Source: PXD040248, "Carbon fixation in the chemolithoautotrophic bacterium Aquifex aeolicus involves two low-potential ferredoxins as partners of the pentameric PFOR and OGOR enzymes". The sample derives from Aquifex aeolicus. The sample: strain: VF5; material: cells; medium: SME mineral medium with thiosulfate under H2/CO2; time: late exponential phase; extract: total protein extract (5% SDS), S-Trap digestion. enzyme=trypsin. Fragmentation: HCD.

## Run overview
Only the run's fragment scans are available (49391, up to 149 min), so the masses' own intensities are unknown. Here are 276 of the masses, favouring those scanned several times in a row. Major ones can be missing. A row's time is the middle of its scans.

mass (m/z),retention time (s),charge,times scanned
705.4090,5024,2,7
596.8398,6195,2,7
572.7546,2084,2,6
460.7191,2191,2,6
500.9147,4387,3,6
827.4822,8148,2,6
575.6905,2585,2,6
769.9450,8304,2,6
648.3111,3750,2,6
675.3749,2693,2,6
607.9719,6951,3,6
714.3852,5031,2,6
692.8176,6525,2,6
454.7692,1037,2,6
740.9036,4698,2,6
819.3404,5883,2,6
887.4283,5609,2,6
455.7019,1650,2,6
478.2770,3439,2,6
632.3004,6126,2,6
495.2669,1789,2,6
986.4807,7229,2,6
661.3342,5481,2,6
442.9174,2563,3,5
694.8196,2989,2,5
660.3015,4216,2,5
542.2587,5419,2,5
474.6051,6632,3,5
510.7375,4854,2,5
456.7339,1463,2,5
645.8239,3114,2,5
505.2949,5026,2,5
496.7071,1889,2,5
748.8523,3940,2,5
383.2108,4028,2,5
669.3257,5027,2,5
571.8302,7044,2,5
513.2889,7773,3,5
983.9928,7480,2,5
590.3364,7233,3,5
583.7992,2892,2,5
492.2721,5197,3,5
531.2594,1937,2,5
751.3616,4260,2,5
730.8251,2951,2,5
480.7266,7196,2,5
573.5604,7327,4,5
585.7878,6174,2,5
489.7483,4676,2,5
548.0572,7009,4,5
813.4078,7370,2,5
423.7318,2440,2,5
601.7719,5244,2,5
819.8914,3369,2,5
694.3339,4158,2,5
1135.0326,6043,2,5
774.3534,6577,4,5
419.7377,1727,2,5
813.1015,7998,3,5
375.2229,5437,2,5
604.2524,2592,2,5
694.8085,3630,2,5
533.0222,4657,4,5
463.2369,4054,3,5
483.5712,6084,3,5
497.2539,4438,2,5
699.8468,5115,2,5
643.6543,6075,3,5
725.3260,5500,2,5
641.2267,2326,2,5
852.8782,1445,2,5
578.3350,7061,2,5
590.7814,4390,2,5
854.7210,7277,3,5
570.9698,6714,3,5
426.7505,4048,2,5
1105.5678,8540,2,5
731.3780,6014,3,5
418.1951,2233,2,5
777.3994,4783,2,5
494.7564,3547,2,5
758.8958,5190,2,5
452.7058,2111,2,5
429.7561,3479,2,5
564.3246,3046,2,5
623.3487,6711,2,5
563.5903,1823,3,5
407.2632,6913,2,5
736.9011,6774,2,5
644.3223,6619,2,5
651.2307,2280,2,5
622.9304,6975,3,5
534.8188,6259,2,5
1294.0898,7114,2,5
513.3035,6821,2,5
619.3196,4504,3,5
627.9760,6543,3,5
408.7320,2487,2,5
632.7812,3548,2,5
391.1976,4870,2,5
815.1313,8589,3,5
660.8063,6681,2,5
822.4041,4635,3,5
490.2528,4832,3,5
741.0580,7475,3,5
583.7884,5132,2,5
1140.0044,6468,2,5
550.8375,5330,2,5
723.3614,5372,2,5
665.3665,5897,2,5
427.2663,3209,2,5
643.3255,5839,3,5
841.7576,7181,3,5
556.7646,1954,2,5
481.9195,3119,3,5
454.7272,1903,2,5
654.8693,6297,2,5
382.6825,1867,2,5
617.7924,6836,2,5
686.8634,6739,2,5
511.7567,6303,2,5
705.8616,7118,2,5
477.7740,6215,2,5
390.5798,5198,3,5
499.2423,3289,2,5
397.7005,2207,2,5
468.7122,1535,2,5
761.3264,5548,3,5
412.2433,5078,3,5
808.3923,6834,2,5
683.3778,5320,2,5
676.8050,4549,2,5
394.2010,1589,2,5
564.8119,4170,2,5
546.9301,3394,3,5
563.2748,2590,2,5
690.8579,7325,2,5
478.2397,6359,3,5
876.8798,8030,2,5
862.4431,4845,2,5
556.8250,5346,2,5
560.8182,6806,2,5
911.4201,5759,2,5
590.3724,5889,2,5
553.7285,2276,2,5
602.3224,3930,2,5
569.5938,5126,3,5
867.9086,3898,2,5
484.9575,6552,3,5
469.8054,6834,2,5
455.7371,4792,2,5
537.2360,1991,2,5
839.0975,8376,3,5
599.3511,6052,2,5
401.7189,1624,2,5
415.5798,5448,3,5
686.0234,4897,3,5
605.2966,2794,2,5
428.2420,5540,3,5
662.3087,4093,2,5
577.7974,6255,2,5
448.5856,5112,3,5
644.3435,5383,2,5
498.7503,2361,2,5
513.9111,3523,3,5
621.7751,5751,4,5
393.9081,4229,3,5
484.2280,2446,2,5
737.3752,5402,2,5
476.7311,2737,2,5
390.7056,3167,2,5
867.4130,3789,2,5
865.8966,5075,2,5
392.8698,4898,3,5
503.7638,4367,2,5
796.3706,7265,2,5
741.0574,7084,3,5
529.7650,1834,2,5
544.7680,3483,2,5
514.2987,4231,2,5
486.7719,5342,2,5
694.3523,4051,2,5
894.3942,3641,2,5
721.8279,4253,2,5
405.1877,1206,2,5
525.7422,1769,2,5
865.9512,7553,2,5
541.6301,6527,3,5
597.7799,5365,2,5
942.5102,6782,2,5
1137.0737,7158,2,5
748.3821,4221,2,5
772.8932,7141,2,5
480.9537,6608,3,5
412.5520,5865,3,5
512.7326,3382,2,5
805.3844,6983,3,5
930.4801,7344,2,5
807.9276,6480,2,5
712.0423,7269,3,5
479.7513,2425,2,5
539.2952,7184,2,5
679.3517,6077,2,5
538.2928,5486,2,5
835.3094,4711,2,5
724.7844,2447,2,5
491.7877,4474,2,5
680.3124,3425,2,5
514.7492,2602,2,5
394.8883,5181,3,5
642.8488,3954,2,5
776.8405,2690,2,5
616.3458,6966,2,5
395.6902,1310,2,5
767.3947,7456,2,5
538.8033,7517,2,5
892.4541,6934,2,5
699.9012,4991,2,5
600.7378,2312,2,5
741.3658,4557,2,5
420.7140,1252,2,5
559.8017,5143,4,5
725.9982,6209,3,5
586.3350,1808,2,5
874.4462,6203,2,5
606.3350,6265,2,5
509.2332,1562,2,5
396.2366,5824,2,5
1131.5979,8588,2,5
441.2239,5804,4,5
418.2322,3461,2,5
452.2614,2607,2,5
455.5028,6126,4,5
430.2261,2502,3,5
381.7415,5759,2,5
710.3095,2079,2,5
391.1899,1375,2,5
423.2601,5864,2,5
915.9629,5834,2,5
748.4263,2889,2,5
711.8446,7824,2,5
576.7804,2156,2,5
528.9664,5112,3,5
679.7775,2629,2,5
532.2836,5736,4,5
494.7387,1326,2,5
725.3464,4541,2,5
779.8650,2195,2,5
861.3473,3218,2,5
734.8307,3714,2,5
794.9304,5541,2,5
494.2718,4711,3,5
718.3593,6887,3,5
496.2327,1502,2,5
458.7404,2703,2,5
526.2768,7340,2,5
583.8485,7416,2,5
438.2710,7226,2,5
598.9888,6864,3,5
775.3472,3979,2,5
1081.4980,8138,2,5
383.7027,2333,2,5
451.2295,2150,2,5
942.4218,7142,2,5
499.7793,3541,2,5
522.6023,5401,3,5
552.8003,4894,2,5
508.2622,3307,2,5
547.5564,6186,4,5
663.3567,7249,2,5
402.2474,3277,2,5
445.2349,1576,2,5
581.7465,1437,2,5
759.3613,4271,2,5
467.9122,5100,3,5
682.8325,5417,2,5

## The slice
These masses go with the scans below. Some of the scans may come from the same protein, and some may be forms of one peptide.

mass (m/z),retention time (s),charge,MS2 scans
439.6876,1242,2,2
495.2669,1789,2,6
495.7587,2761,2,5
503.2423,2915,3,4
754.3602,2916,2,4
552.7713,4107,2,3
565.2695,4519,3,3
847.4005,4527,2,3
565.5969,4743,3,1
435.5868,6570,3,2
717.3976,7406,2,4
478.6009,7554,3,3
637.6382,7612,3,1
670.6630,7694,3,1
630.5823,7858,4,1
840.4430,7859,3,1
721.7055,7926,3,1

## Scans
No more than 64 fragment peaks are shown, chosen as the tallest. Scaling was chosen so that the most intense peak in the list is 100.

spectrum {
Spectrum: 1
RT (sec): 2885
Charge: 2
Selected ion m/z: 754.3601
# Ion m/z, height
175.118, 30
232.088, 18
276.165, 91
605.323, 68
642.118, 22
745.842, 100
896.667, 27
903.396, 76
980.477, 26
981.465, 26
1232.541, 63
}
Peak identities:
y1: 175.12
y2: 276.17
y5: 605.32
p-NH3 2+: 745.84
b7: 903.40
y8: 980.48
b10: 1232.54
Putative peptide: NQERPYDISETR
Conf.: 90%
Protein: Uncharacterized protein aq_1163 (aq_1163, O67227)

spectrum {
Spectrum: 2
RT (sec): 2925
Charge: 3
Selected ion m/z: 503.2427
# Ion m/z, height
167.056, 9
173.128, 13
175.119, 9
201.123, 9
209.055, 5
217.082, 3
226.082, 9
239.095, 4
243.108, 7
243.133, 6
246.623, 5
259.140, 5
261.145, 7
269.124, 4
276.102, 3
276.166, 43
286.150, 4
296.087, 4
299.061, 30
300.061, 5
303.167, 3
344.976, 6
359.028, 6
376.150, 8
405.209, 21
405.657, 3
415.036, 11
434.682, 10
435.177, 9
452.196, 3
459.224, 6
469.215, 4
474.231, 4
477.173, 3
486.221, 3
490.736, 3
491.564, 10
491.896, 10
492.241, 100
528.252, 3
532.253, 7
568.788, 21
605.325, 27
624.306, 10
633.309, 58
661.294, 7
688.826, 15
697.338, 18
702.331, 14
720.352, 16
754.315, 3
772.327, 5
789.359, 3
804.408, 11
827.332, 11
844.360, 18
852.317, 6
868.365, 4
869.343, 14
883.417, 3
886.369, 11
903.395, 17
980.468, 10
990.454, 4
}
Same neutral mass as scan 1, at another charge. The peaks in common include that scan's b7, y1, y2, y5 and y8.
Peak identities:
int IS-CO: 173.13
y1: 175.12
int IS: 201.12
int SE: 217.08
b2-NH3: 226.08
b2: 243.11
y4 2+: 246.62
y2-NH3: 259.14
y2: 276.17
int ER: 286.15
y5 2+: 303.17
int PYD: 376.15
y3: 405.21
y4-H2O: 474.23
y8 2+: 490.74
y4: 492.24
b4: 528.25
int RPYD: 532.25
y9 2+: 568.79
y5: 605.33
y10-H2O 2+: 624.31
y10 2+: 633.31
y11-NH3 2+: 688.83
y11 2+: 697.34
y6: 720.35
y7: 883.42
b7-NH3: 886.37
b7: 903.40
y8: 980.47
Putative peptide: NQERPYDISETR
Conf.: 99%
Protein: Uncharacterized protein aq_1163 (aq_1163, O67227)

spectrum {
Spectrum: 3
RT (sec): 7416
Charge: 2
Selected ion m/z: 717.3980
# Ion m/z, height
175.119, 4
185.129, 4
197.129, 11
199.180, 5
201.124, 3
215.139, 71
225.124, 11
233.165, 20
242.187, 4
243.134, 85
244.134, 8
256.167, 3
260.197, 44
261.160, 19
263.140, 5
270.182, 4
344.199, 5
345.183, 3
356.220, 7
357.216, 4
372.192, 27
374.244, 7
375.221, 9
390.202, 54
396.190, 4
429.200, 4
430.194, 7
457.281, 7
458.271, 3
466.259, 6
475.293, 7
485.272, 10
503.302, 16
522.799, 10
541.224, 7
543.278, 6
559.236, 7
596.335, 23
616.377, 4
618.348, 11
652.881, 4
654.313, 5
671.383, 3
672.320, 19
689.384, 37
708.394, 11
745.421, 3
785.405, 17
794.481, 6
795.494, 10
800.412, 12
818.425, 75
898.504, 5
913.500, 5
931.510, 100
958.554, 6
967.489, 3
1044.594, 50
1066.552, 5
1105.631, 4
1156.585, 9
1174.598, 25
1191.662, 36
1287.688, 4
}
Peak identities:
a2: 215.14
b2-H2O: 225.12
int LF-CO: 233.17
y2-H2O: 242.19
b2: 243.13
y2: 260.20
int LF: 261.16
int LLE: 356.22
y3-H2O: 357.22
b3-H2O: 372.19
int LFL: 374.24
y3: 375.22
b3: 390.20
int LEAD: 429.20
int ADKD: 430.19
y8 2+: 466.26
b4-H2O: 485.27
y9 2+: 522.80
y10 2+: 596.34
b5: 616.38
y5: 618.35
y11 2+: 652.88
y6: 689.38
p-H2O 2+: 708.39
b6: 745.42
y7-H2O: 800.41
y7: 818.43
y8-H2O: 913.50
y8: 931.51
y9: 1044.59
b10-H2O: 1156.59
b10: 1174.60
y10: 1191.66
b11: 1287.69
Putative peptide: ELFLLEADKDLK
Conf.: 99%
Protein: Uncharacterized protein aq_1163 (aq_1163, O67227)

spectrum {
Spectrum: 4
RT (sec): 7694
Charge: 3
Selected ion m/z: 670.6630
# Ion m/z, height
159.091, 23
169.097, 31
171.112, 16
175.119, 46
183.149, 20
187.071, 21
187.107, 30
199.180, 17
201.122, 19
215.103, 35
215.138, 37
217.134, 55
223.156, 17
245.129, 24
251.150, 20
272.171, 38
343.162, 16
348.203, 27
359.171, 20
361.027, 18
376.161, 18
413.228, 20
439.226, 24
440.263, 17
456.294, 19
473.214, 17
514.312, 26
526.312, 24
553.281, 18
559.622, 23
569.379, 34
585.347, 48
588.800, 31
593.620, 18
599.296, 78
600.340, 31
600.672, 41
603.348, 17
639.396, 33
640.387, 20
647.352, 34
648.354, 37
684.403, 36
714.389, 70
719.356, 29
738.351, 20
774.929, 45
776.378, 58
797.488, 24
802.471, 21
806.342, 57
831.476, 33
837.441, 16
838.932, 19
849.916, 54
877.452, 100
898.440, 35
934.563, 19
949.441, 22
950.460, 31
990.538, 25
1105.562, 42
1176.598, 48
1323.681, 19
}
Peak identities:
y1: 175.12
a2: 187.11
b2: 215.10
y2: 272.17
int PFN: 359.17
int FNN: 376.16
y7 2+: 439.23
int PFNN: 473.21
y4: 514.31
y9 2+: 553.28
y5: 585.35
y10 2+: 588.80
y15 3+: 599.30
y6: 714.39
y12 2+: 719.36
y13 2+: 776.38
y14 2+: 849.92
y7: 877.45
y15 2+: 898.44
y8: 990.54
y9: 1105.56
y10: 1176.60
y11: 1323.68
Putative peptide: VDPFNNFADIYEANKPR
Conf.: 99%
Protein: Uncharacterized protein aq_1163 (aq_1163, O67227)

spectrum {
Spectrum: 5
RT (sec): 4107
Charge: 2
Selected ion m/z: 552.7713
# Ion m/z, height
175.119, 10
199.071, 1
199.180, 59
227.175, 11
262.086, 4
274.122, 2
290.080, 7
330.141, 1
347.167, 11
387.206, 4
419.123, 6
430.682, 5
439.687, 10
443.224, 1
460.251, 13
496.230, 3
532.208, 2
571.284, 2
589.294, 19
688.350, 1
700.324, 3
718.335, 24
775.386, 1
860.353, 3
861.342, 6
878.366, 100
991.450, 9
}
Peak identities:
y1: 175.12
a2: 199.18
b2: 227.18
int C[Carbamidomethyl]E-CO: 262.09
int IC[Carbamidomethyl]: 274.12
int C[Carbamidomethyl]E: 290.08
y3-NH3: 330.14
y3: 347.17
b3: 387.21
int C[Carbamidomethyl]EE: 419.12
y7-H2O 2+: 430.68
y7 2+: 439.69
y4-NH3: 443.22
y4: 460.25
y8 2+: 496.23
int IC[Carbamidomethyl]EE: 532.21
y5-H2O: 571.28
y5: 589.29
y6-H2O: 700.32
y6: 718.34
y7-H2O: 860.35
y7-NH3: 861.34
y7: 878.37
y8: 991.45
Putative peptide: LIC[Carbamidomethyl]EELGDR
Conf.: 99%
Protein: Uncharacterized protein aq_1163 (aq_1163, O67227)

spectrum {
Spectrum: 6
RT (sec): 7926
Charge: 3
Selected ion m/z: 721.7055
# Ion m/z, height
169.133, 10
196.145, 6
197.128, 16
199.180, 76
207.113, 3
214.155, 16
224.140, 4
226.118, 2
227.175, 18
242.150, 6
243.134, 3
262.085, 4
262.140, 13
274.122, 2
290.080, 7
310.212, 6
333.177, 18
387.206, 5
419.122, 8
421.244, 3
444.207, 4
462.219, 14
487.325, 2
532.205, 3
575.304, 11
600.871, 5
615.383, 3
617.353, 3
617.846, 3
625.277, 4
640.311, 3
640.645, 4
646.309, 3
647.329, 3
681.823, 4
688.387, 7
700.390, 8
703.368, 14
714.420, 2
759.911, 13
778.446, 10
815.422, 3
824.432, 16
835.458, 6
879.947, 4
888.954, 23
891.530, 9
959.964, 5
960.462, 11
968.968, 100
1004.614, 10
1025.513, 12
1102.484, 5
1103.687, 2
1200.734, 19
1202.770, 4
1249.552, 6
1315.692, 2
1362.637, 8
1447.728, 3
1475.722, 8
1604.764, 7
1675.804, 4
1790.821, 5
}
Against scan 5, this peptide measures about 1058.57 Da heavier. Shared peaks include scan 5's b2 and b3. Shifted by that mass, divided by the ion's charge: scan 5's y7 2+ to 968.97 (y16 2+ here), y8 2+ to 1025.51 (y17 2+ here).
Peak identities:
a2: 199.18
b2: 227.18
int EL: 243.13
int C[Carbamidomethyl]E-CO: 262.09
y2: 262.14
int IC[Carbamidomethyl]: 274.12
int C[Carbamidomethyl]E: 290.08
y3: 333.18
b3: 387.21
int C[Carbamidomethyl]EE: 419.12
y4-H2O: 444.21
y4: 462.22
int IC[Carbamidomethyl]EE: 532.21
y5: 575.30
y6: 688.39
y12 2+: 703.37
y13 2+: 759.91
y14-H2O 2+: 815.42
y14 2+: 824.43
y7: 835.46
y15-H2O 2+: 879.95
y15 2+: 888.95
y16-H2O 2+: 959.96
y16-NH3 2+: 960.46
y16 2+: 968.97
y17 2+: 1025.51
a12: 1447.73
b12: 1475.72
Putative peptide: LIC[Carbamidomethyl]EELGDRELFLLEADK
Conf.: 99%
Protein: Uncharacterized protein aq_1163 (aq_1163, O67227)
Further peaks fit a co-eluting peptide: QLPVILYQIQVK (2+), giving b2 242.15, y4 487.33, y5 615.38, y6 778.45, y7 891.53, y8 1004.61, y9 1103.69, y10 1200.73

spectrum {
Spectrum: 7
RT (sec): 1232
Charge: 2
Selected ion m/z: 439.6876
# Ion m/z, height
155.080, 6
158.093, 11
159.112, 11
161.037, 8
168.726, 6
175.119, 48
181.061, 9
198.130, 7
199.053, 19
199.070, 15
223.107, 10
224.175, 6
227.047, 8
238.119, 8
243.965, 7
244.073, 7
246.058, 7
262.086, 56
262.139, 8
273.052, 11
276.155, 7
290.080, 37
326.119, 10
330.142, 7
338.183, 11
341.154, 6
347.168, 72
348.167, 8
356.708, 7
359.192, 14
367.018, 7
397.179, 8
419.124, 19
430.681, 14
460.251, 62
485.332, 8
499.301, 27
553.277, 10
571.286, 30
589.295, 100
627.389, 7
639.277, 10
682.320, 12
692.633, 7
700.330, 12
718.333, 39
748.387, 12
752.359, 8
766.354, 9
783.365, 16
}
Compared with scan 5, the neutral mass is about 226.17 Da lighter. Shared peaks include scan 5's y1, y3, y4, y5 and y6.
Peak identities:
y1-NH3: 158.09
y1: 175.12
a2: 262.09
b2: 290.08
y3-NH3: 330.14
y3: 347.17
b3: 419.12
p-H2O 2+: 430.68
y4: 460.25
y5-H2O: 571.29
y5: 589.30
y6-H2O: 700.33
y6: 718.33
Putative peptide: C[Carbamidomethyl]EELGDR
Conf.: 99%
Protein: Uncharacterized protein aq_1163 (aq_1163, O67227)

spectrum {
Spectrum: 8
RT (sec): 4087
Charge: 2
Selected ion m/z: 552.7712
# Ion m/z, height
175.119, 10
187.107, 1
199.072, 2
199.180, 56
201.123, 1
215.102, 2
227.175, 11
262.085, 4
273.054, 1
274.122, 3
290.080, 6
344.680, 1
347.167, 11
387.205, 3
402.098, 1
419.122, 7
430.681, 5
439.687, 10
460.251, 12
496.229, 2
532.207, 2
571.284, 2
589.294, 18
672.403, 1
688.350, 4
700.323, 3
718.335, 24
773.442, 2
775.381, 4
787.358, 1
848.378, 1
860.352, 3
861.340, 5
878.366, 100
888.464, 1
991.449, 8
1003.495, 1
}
The same precursor as scan 5 and at about the same time. Shared peaks include scan 5's y3, y4, y5, y6, y7, y7 2+, y8 and y8 2+.
Peak identities:
y1: 175.12
a2: 199.18
b2: 227.18
int C[Carbamidomethyl]E-CO: 262.09
int IC[Carbamidomethyl]: 274.12
int C[Carbamidomethyl]E: 290.08
y3: 347.17
b3: 387.21
int C[Carbamidomethyl]EE: 419.12
y7-H2O 2+: 430.68
y7 2+: 439.69
y4: 460.25
y8 2+: 496.23
int IC[Carbamidomethyl]EE: 532.21
y5-H2O: 571.28
y5: 589.29
y6-H2O: 700.32
y6: 718.34
y7-H2O: 860.35
y7-NH3: 861.34
y7: 878.37
y8: 991.45
Putative peptide: LIC[Carbamidomethyl]EELGDR
Conf.: 99%
Protein: Uncharacterized protein aq_1163 (aq_1163, O67227)

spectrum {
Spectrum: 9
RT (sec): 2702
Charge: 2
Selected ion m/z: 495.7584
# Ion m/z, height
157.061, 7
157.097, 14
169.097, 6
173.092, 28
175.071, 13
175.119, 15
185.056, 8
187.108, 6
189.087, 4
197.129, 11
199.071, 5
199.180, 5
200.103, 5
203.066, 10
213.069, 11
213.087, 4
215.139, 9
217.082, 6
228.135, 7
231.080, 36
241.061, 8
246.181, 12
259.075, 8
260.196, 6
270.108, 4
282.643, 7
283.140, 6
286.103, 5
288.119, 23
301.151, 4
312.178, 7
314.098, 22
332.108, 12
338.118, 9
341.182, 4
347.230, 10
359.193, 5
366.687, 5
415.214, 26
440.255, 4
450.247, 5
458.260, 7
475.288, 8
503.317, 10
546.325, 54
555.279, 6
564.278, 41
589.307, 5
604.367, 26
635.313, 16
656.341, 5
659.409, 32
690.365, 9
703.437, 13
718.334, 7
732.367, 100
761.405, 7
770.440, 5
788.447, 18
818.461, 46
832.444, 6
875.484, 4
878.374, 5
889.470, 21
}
Peak identities:
a2: 175.07
b2-H2O: 185.06
b2: 203.07
y2: 246.18
int AQT-H2O: 283.14
int AQT: 301.15
b3-H2O: 314.10
b3: 332.11
y3: 347.23
y4-NH3: 458.26
y4: 475.29
y5: 546.33
y6: 659.41
y7-H2O: 770.44
y7: 788.45
y8: 875.48
Putative peptide: N[Deamidated]SEIAQTVK
Conf.: 98%
Protein: Uncharacterized protein aq_1163 (aq_1163, O67227)

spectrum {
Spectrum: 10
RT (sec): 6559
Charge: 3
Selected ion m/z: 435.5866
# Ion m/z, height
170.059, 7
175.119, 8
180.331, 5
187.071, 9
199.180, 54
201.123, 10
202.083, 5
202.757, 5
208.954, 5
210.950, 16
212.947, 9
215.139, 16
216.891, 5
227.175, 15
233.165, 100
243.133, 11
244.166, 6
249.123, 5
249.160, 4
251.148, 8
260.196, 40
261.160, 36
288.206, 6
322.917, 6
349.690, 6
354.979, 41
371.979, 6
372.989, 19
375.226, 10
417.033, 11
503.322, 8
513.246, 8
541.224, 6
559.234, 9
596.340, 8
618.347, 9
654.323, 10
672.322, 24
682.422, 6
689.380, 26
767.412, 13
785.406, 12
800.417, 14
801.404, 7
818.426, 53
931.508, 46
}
Against scan 3, the neutral mass is about 129.04 Da lighter. Shared peaks include scan 3's y2, y3, y5, y6, y7, y8 and y10 2+. Moved by the same mass: that scan's b3 to 261.16 (b2 here).
Peak identities:
int AD: 187.07
int LL-CO: 199.18
int LE-CO: 215.14
int LL: 227.18
a2: 233.17
int LE: 243.13
y2: 260.20
b2: 261.16
y3: 375.23
y4: 503.32
y10 2+: 596.34
y5: 618.35
y6: 689.38
y7-H2O: 800.42
y7-NH3: 801.40
y7: 818.43
y8: 931.51
Putative peptide: LFLLEADKDLK
Conf.: 99%
Protein: Uncharacterized protein aq_1163 (aq_1163, O67227)

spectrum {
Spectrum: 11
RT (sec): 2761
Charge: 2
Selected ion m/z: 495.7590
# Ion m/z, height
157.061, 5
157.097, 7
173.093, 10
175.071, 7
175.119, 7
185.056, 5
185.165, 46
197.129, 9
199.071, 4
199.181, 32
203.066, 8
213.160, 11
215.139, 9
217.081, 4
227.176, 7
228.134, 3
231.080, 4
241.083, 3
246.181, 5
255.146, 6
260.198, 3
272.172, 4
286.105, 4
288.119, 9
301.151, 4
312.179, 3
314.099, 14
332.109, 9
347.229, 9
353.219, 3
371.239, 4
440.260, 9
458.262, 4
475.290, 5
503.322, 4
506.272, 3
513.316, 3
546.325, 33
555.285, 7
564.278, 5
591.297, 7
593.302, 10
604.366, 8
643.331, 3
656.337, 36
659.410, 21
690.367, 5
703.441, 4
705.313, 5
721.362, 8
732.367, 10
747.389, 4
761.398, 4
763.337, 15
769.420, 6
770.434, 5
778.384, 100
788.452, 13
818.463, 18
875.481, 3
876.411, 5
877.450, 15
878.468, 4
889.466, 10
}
The same precursor as scan 9. Shared peaks include that scan's b3, y2, y3, y4, y5, y6, y7 and y8.
Peak identities:
a2: 175.07
b2-H2O: 185.06
b2: 203.07
y2: 246.18
int AQT: 301.15
b3-H2O: 314.10
b3: 332.11
y3: 347.23
y4-NH3: 458.26
y4: 475.29
y5: 546.33
y6: 659.41
y7-H2O: 770.43
y7: 788.45
y8: 875.48
Putative peptide: N[Deamidated]SEIAQTVK
Conf.: 99%
Protein: Uncharacterized protein aq_1163 (aq_1163, O67227)

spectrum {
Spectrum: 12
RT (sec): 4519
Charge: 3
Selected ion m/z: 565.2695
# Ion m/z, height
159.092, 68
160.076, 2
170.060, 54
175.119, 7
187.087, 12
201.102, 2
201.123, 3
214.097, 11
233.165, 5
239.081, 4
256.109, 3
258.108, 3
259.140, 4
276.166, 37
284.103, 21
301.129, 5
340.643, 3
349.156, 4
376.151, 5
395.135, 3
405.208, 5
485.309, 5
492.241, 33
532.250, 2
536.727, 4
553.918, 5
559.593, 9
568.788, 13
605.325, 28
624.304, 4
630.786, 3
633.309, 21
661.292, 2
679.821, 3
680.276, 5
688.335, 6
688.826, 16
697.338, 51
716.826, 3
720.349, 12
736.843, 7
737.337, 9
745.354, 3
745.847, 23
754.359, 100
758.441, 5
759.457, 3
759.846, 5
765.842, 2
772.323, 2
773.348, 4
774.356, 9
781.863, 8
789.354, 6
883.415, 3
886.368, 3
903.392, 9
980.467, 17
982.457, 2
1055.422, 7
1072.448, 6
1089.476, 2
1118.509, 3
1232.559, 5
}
Against scan 2, the neutral mass is about 186.08 Da heavier. The peaks in common include scan 2's y4, y5, y6, y7, y8, y9 2+, y10 2+ and y11 2+. Moved by the same mass: that scan's b7 to 1089.48 (b8 here).
Peak identities:
imm(W): 159.09
y1: 175.12
int IS: 201.12
int QE: 258.11
y2-NH3: 259.14
y2: 276.17
b2-NH3: 284.10
b2: 301.13
b5-NH3 2+: 349.16
int PYD: 376.15
y3: 405.21
y4: 492.24
int RPYD: 532.25
b8-NH3 2+: 536.73
p-NH3 3+: 559.59
y9 2+: 568.79
y5: 605.33
y10-H2O 2+: 624.30
y10 2+: 633.31
y11-H2O 2+: 688.34
y11-NH3 2+: 688.83
y11 2+: 697.34
y6: 720.35
y12-H2O 2+: 745.35
y12-NH3 2+: 745.85
y12 2+: 754.36
y7: 883.42
y8: 980.47
b8-NH3: 1072.45
b8: 1089.48
Putative peptide: WNQERPYDISETR
Conf.: 99%
Protein: Uncharacterized protein aq_1163 (aq_1163, O67227)

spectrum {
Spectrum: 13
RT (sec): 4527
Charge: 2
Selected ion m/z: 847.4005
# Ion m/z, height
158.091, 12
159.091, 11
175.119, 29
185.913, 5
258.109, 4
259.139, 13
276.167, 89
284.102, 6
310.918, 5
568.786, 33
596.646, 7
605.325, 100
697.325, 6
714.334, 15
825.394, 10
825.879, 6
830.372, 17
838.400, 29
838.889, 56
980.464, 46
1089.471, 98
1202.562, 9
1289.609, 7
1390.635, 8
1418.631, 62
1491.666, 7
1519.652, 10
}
Same neutral mass as scan 12, in a different charge state and at about the same time. Shared peaks include that scan's b8, y1, y2, y5, y8 and y9 2+.
Peak identities:
y1-NH3: 158.09
imm(W): 159.09
y1: 175.12
int QE: 258.11
y2-NH3: 259.14
y2: 276.17
b2-NH3: 284.10
y9 2+: 568.79
y5: 605.33
b5: 714.33
p-H2O 2+: 838.40
p-NH3 2+: 838.89
y8: 980.46
b8: 1089.47
b9: 1202.56
b10: 1289.61
a11: 1390.64
b11: 1418.63
b12: 1519.65
Putative peptide: WNQERPYDISETR
Conf.: 99%
Protein: Uncharacterized protein aq_1163 (aq_1163, O67227)

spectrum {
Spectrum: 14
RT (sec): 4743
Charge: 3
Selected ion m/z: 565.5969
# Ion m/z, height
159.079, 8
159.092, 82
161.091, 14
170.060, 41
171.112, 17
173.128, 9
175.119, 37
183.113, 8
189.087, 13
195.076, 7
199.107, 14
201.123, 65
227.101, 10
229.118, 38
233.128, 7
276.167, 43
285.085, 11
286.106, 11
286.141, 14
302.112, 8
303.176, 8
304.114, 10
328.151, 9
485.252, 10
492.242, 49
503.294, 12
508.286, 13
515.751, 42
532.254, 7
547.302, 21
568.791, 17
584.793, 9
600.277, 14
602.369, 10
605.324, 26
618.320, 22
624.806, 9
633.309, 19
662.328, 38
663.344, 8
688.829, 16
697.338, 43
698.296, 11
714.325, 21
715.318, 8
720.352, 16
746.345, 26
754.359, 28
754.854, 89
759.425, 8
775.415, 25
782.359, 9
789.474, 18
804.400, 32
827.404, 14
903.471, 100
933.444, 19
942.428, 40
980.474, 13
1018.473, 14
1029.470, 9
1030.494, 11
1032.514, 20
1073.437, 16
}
Relative to scan 12, this peptide measures about 0.98 Da heavier. Recurring here: that scan's y2, y4, y5, y6, y8, y9 2+, y10 2+ and y11 2+. Shifted by that mass, divided by the ion's charge: that scan's b2 to 302.11, y12 2+ to 754.85.
Peak identities:
imm(W): 159.09
y1: 175.12
y2: 276.17
b2-NH3: 285.09
b2: 302.11
y4: 492.24
int RPYD: 532.25
y9 2+: 568.79
y5: 605.32
y10-NH3 2+: 624.81
y10 2+: 633.31
y11-NH3 2+: 688.83
y11 2+: 697.34
b5-NH3: 698.30
b5: 715.32
y6: 720.35
y12-NH3 2+: 746.35
y12 2+: 754.85
y8: 980.47
b8-NH3: 1073.44
Putative peptide: WN[Deamidated]QERPYDISETR
Conf.: 99%
Protein: Uncharacterized protein aq_1163 (aq_1163, O67227)

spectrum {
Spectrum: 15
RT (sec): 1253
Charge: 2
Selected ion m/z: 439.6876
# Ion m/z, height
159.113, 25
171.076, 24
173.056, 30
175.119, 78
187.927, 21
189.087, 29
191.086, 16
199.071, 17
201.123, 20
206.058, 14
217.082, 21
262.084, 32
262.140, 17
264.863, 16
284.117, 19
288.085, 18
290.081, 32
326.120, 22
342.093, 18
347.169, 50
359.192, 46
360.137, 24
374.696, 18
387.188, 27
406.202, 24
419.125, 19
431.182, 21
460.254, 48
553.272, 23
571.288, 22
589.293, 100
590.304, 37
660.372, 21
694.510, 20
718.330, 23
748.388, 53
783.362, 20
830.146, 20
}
Same precursor as scan 7 and at about the same time. The peaks in common include that scan's b2, b3, y1, y3, y4, y5 and y6.
Peak identities:
y1: 175.12
a2: 262.08
b2: 290.08
y3: 347.17
b3: 419.13
p-NH3 2+: 431.18
y4: 460.25
y5-H2O: 571.29
y5: 589.29
y6: 718.33
Putative peptide: C[Carbamidomethyl]EELGDR
Conf.: 99%
Protein: Uncharacterized protein aq_1163 (aq_1163, O67227)

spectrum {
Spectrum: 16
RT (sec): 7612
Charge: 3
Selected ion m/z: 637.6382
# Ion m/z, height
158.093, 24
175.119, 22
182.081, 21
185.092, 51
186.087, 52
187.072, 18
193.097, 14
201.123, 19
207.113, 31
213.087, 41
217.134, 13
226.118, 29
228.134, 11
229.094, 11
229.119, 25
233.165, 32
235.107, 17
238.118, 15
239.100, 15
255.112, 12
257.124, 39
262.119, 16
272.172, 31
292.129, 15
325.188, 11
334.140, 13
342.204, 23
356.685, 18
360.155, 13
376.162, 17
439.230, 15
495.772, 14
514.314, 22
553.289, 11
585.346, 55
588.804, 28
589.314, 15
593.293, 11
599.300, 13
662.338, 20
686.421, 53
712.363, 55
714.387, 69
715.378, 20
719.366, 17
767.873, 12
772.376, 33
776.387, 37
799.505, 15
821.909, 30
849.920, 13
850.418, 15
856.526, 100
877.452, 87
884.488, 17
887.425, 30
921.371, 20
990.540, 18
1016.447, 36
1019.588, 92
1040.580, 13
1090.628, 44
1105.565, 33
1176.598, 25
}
Relative to scan 4, the neutral mass is about 99.07 Da lighter. Shared peaks include scan 4's y9, y9 2+, y10, y10 2+, y12 2+, y13 2+, y14 2+ and y15 3+.
Peak identities:
y1-NH3: 158.09
y1: 175.12
a2: 185.09
int AN: 186.09
int AD: 187.07
int DI-CO: 201.12
b2: 213.09
int NN: 229.09
int DI: 229.12
int FN: 262.12
y2: 272.17
int FAD: 334.14
b3: 360.16
int FNN: 376.16
y7 2+: 439.23
y8 2+: 495.77
y4: 514.31
y9 2+: 553.29
y5: 585.35
y10 2+: 588.80
y15 3+: 599.30
y11 2+: 662.34
y6: 714.39
y12 2+: 719.37
y13-NH3 2+: 767.87
y13 2+: 776.39
y14 2+: 849.92
y14 2+ M+1: 850.42
y7: 877.45
b8: 921.37
y8: 990.54
b9-H2O: 1016.45
y9: 1105.57
y10: 1176.60
Putative peptide: DPFNNFADIYEANKPR
Conf.: 99%
Protein: Uncharacterized protein aq_1163 (aq_1163, O67227)

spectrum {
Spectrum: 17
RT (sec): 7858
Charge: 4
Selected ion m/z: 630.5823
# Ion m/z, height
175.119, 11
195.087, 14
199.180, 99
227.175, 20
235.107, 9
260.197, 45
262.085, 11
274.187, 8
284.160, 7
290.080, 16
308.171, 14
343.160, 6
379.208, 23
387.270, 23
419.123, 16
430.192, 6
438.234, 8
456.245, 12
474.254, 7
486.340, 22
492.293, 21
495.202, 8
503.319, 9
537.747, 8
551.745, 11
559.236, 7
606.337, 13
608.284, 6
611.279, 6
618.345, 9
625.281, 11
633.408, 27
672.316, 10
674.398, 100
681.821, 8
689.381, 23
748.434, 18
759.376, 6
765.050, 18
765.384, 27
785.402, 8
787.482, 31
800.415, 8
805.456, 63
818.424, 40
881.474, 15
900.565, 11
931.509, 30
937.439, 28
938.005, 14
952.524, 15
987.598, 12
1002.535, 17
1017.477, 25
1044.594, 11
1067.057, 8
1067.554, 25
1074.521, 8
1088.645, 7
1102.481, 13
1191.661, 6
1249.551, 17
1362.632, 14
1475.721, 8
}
Relative to scan 6, the neutral mass is about 356.21 Da heavier. Shared peaks include scan 6's b2 and b12. Shifted by that mass: that scan's y2 to 618.35 (y5 here), y3 to 689.38 (y6 here), y4 to 818.42 (y7 here), y5 to 931.51 (y8 here), y6 to 1044.59 (y9 here).
Peak identities:
a2: 199.18
b2: 227.18
y2: 260.20
int C[Carbamidomethyl]EE: 419.12
int ADKD: 430.19
y4: 503.32
b10 2+: 608.28
y5: 618.35
y6: 689.38
y19 3+: 765.05
y19 3+ M+1: 765.38
y7-H2O: 800.42
y7: 818.42
y15 2+: 881.47
y8: 931.51
y16 2+: 938.01
y17 2+: 1002.54
y9: 1044.59
y18 2+: 1067.06
y10: 1191.66
b12: 1475.72
Putative peptide: LIC[Carbamidomethyl]EELGDRELFLLEADKDLK
Conf.: 99%
Protein: Uncharacterized protein aq_1163 (aq_1163, O67227)
Further peaks fit a co-eluting peptide: GHIAINTDDFGDFVIVR (3+), giving y1 175.12, b2 195.09, y2 274.19, b3 308.17, b4 379.21, y3 387.27, y4 486.34, b5 492.29, b6 606.34, y5 633.41, y6 748.43, y7 805.46, b9 937.44, y8 952.52, y9 1067.55

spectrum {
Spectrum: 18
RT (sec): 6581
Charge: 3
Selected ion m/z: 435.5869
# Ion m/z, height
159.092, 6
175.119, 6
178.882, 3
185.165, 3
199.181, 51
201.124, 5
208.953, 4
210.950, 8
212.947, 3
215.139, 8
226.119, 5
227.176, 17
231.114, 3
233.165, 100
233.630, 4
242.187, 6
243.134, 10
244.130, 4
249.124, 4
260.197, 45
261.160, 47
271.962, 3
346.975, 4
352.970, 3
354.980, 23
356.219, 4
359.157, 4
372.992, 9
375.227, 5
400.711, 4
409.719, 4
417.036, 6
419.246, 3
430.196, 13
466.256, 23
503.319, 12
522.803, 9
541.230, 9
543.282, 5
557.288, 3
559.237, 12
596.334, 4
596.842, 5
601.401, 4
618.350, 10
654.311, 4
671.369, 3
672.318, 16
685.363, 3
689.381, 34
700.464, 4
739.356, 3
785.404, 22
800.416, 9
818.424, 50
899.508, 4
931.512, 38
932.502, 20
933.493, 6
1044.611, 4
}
The same precursor as scan 10 and at about the same time. Shared peaks include scan 10's y2, y3, y4, y5, y6, y7, y8 and y10 2+.
Peak identities:
int LL-CO: 199.18
int LE-CO: 215.14
int LL: 227.18
a2: 233.17
y2-H2O: 242.19
int LE: 243.13
int DK: 244.13
y2: 260.20
b2: 261.16
int LLE: 356.22
int DKD: 359.16
y3: 375.23
y7-H2O 2+: 400.71
y7 2+: 409.72
int ADKD: 430.20
y8 2+: 466.26
y4: 503.32
y9 2+: 522.80
y10 2+: 596.33
y5: 618.35
y6-H2O: 671.37
y6: 689.38
y7-H2O: 800.42
y7: 818.42
y8: 931.51
y9: 1044.61
Putative peptide: LFLLEADKDLK
Conf.: 99%
Protein: Uncharacterized protein aq_1163 (aq_1163, O67227)

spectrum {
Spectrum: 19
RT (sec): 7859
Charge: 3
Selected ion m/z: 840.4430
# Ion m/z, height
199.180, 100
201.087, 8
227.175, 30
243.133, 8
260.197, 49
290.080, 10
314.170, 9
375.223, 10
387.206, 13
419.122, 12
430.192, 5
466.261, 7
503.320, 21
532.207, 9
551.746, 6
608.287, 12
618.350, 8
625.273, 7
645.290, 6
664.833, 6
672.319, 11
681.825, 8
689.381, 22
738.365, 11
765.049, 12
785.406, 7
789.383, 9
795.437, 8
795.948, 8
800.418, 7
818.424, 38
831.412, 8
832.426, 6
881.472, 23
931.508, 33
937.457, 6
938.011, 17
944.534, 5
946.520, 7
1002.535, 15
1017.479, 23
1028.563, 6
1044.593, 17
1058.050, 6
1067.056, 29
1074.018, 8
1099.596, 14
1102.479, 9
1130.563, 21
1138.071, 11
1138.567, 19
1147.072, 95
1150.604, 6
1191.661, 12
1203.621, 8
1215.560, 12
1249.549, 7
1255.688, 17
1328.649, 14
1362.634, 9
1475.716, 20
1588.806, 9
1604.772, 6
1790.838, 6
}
Same neutral mass as scan 17, at another charge and at about the same time. The peaks in common include that scan's y8, y9, y10, y15 2+, y16 2+, y17 2+, y18 2+ and y19 3+.
Peak identities:
a2: 199.18
int EA: 201.09
b2: 227.18
int EL: 243.13
y2: 260.20
int C[Carbamidomethyl]E: 290.08
int LEA: 314.17
y3: 375.22
b3: 387.21
int C[Carbamidomethyl]EE: 419.12
int ADKD: 430.19
y8 2+: 466.26
y4: 503.32
int IC[Carbamidomethyl]EE: 532.21
b10 2+: 608.29
y5: 618.35
b5: 645.29
b11 2+: 664.83
y6: 689.38
b12 2+: 738.37
y19 3+: 765.05
y7-H2O: 800.42
y7: 818.42
y15 2+: 881.47
y8: 931.51
y16 2+: 938.01
y17 2+: 1002.54
y9: 1044.59
y18-H2O 2+: 1058.05
y18 2+: 1067.06
b19 2+: 1130.56
y19-H2O 2+: 1138.07
y19-NH3 2+: 1138.57
y19 2+: 1147.07
y10: 1191.66
y20 2+: 1203.62
b10: 1215.56
b11: 1328.65
b12: 1475.72
b13: 1588.81
Putative peptide: LIC[Carbamidomethyl]EELGDRELFLLEADKDLK
Conf.: 99%
Protein: Uncharacterized protein aq_1163 (aq_1163, O67227)

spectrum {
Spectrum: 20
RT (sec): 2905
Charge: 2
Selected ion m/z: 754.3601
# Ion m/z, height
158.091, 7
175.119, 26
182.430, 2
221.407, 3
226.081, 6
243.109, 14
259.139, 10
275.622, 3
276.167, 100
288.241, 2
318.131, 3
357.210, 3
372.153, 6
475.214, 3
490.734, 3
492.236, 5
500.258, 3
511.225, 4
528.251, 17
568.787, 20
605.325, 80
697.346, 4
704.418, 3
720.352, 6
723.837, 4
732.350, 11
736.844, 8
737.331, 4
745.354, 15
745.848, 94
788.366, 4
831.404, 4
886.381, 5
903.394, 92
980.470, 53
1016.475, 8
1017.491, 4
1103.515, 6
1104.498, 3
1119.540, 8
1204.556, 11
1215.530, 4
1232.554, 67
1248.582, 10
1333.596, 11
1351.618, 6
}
Same precursor as scan 1 and at about the same time. Shared peaks include scan 1's b7, b10, y1, y2, y5 and y8.
Peak identities:
y1-NH3: 158.09
y1: 175.12
b2-NH3: 226.08
b2: 243.11
y2-NH3: 259.14
y2: 276.17
int SET: 318.13
b3: 372.15
y4-NH3: 475.21
y8 2+: 490.73
y4: 492.24
a4: 500.26
b4-NH3: 511.23
b4: 528.25
y9 2+: 568.79
y5: 605.33
y11 2+: 697.35
y6: 720.35
p-H2O 2+: 745.35
p-NH3 2+: 745.85
b6: 788.37
b7-NH3: 886.38
b7: 903.39
y8: 980.47
b8: 1016.48
b9: 1103.52
y9-NH3: 1119.54
a10: 1204.56
b10-NH3: 1215.53
b10: 1232.55
y10-NH3: 1248.58
b11: 1333.60
Putative peptide: NQERPYDISETR
Conf.: 99%
Protein: Uncharacterized protein aq_1163 (aq_1163, O67227)

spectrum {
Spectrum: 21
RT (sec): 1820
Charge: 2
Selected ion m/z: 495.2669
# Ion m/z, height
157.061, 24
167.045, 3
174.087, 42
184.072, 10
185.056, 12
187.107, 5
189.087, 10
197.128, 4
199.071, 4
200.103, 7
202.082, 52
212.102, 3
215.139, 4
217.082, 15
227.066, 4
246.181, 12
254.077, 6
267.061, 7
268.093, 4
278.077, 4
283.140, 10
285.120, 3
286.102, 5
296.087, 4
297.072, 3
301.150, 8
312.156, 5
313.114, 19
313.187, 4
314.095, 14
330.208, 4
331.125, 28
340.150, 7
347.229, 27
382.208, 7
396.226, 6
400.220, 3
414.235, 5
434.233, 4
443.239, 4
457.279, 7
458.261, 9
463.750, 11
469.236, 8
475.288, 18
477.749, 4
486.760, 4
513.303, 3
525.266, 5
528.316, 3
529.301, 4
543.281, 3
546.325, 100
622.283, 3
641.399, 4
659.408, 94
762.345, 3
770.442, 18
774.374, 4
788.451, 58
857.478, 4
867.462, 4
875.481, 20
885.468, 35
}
Against scan 9, the neutral mass is about 0.98 Da lighter. Recurring here: scan 9's y2, y3, y4, y5, y6, y7 and y8. Shifted by that mass: that scan's b2 to 202.08, b3 to 331.13.
Peak identities:
a2: 174.09
b2-H2O: 184.07
b2-NH3: 185.06
int SE-CO: 189.09
int SE-H2O: 199.07
int AQ: 200.10
b2: 202.08
int SE: 217.08
y2: 246.18
int AQT-H2O: 283.14
int AQT: 301.15
b3-H2O: 313.11
int IAQ: 313.19
b3-NH3: 314.10
y6 2+: 330.21
b3: 331.13
y3: 347.23
int AQTV: 400.22
int IAQT: 414.24
y4-H2O: 457.28
y4-NH3: 458.26
y4: 475.29
y5-H2O: 528.32
y5-NH3: 529.30
y5: 546.33
y6-H2O: 641.40
y6: 659.41
y7-H2O: 770.44
y7: 788.45
y8-H2O: 857.48
y8: 875.48
Putative peptide: NSEIAQTVK
Conf.: 99%
Protein: Uncharacterized protein aq_1163 (aq_1163, O67227)

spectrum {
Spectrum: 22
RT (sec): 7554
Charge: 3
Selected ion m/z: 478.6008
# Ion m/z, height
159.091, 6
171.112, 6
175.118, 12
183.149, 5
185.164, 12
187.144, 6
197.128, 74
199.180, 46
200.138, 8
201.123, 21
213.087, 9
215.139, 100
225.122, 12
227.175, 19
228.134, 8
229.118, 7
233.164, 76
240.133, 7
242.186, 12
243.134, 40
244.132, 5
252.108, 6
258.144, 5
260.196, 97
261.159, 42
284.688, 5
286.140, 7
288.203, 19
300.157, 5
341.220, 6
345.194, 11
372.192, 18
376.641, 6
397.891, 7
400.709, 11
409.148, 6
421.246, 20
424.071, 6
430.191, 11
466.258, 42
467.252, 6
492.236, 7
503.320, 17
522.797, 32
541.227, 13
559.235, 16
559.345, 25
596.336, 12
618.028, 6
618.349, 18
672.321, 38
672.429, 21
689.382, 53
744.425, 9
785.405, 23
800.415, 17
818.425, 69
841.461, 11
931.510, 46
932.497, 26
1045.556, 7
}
Same neutral mass as scan 3, at another charge, but 2 min later. Shared peaks include scan 3's y2, y5, y6, y7, y8, y8 2+, y9 2+ and y10 2+.
Peak identities:
int LL-CO: 199.18
int DL-CO: 201.12
a2: 215.14
b2-H2O: 225.12
int LL: 227.18
int DL: 229.12
int LF-CO: 233.16
y2-H2O: 242.19
b2: 243.13
y2: 260.20
int LF: 261.16
y6 2+: 345.19
b3-H2O: 372.19
y10 3+: 397.89
y7-H2O 2+: 400.71
int ADKD: 430.19
y8 2+: 466.26
y4: 503.32
y9 2+: 522.80
y10 2+: 596.34
y5: 618.35
y6: 689.38
y7-H2O: 800.42
y7: 818.43
y8: 931.51
Putative peptide: ELFLLEADKDLK
Conf.: 99%
Protein: Uncharacterized protein aq_1163 (aq_1163, O67227)

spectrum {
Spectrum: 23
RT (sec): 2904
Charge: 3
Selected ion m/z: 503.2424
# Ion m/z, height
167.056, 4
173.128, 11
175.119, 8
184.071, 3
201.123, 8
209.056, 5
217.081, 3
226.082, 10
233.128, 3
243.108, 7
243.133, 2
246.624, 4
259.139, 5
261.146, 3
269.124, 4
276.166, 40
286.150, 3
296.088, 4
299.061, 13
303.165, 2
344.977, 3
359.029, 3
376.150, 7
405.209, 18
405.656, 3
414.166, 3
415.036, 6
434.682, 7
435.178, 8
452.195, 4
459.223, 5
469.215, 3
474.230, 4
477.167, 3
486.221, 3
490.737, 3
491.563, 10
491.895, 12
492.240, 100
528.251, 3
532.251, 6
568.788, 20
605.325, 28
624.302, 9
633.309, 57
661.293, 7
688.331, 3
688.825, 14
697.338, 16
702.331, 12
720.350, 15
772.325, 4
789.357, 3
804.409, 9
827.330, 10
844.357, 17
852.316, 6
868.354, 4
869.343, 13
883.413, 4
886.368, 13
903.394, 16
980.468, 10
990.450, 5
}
The same neutral mass as scan 1, in a different charge state and at about the same time. Recurring here: scan 1's b7, y1, y2, y5 and y8.
Peak identities:
int IS-CO: 173.13
y1: 175.12
int IS: 201.12
int SE: 217.08
b2-NH3: 226.08
b2: 243.11
y4 2+: 246.62
y2-NH3: 259.14
y2: 276.17
int ER: 286.15
y5 2+: 303.17
int PYD: 376.15
y3: 405.21
y4-H2O: 474.23
y8 2+: 490.74
y4: 492.24
b4: 528.25
int RPYD: 532.25
y9 2+: 568.79
y5: 605.33
y10-H2O 2+: 624.30
y10 2+: 633.31
y11-H2O 2+: 688.33
y11-NH3 2+: 688.83
y11 2+: 697.34
y6: 720.35
y7: 883.41
b7-NH3: 886.37
b7: 903.39
y8: 980.47
Putative peptide: NQERPYDISETR
Conf.: 99%
Protein: Uncharacterized protein aq_1163 (aq_1163, O67227)

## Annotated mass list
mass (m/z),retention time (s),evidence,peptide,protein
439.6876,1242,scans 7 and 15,C[Carbamidomethyl]EELGDR,aq_1163
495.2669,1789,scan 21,NSEIAQTVK,aq_1163
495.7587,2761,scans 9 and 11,N[Deamidated]SEIAQTVK,aq_1163
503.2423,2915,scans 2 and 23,NQERPYDISETR,aq_1163
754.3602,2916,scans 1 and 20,NQERPYDISETR,aq_1163
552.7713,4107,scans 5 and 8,LIC[Carbamidomethyl]EELGDR,aq_1163
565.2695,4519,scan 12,WNQERPYDISETR,aq_1163
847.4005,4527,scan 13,WNQERPYDISETR,aq_1163
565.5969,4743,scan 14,WN[Deamidated]QERPYDISETR,aq_1163
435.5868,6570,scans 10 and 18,LFLLEADKDLK,aq_1163
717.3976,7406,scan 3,ELFLLEADKDLK,aq_1163
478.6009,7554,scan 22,ELFLLEADKDLK,aq_1163
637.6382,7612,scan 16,DPFNNFADIYEANKPR,aq_1163
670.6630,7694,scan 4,VDPFNNFADIYEANKPR,aq_1163
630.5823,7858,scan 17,LIC[Carbamidomethyl]EELGDRELFLLEADKDLK,aq_1163
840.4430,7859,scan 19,LIC[Carbamidomethyl]EELGDRELFLLEADKDLK,aq_1163
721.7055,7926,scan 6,LIC[Carbamidomethyl]EELGDRELFLLEADK,aq_1163

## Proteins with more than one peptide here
- Scans 1, 2, 3, 4, 5, 6, 7, 8, 9, 10, 11, 12, 13, 14, 15, 16, 17, 18, 19, 20, 21, 22 and 23: 11 peptides of Uncharacterized protein aq_1163 (aq_1163, O67227). These scans cover residues 8-28, 47-55, 70-86 and 91-103 of its 125 residues.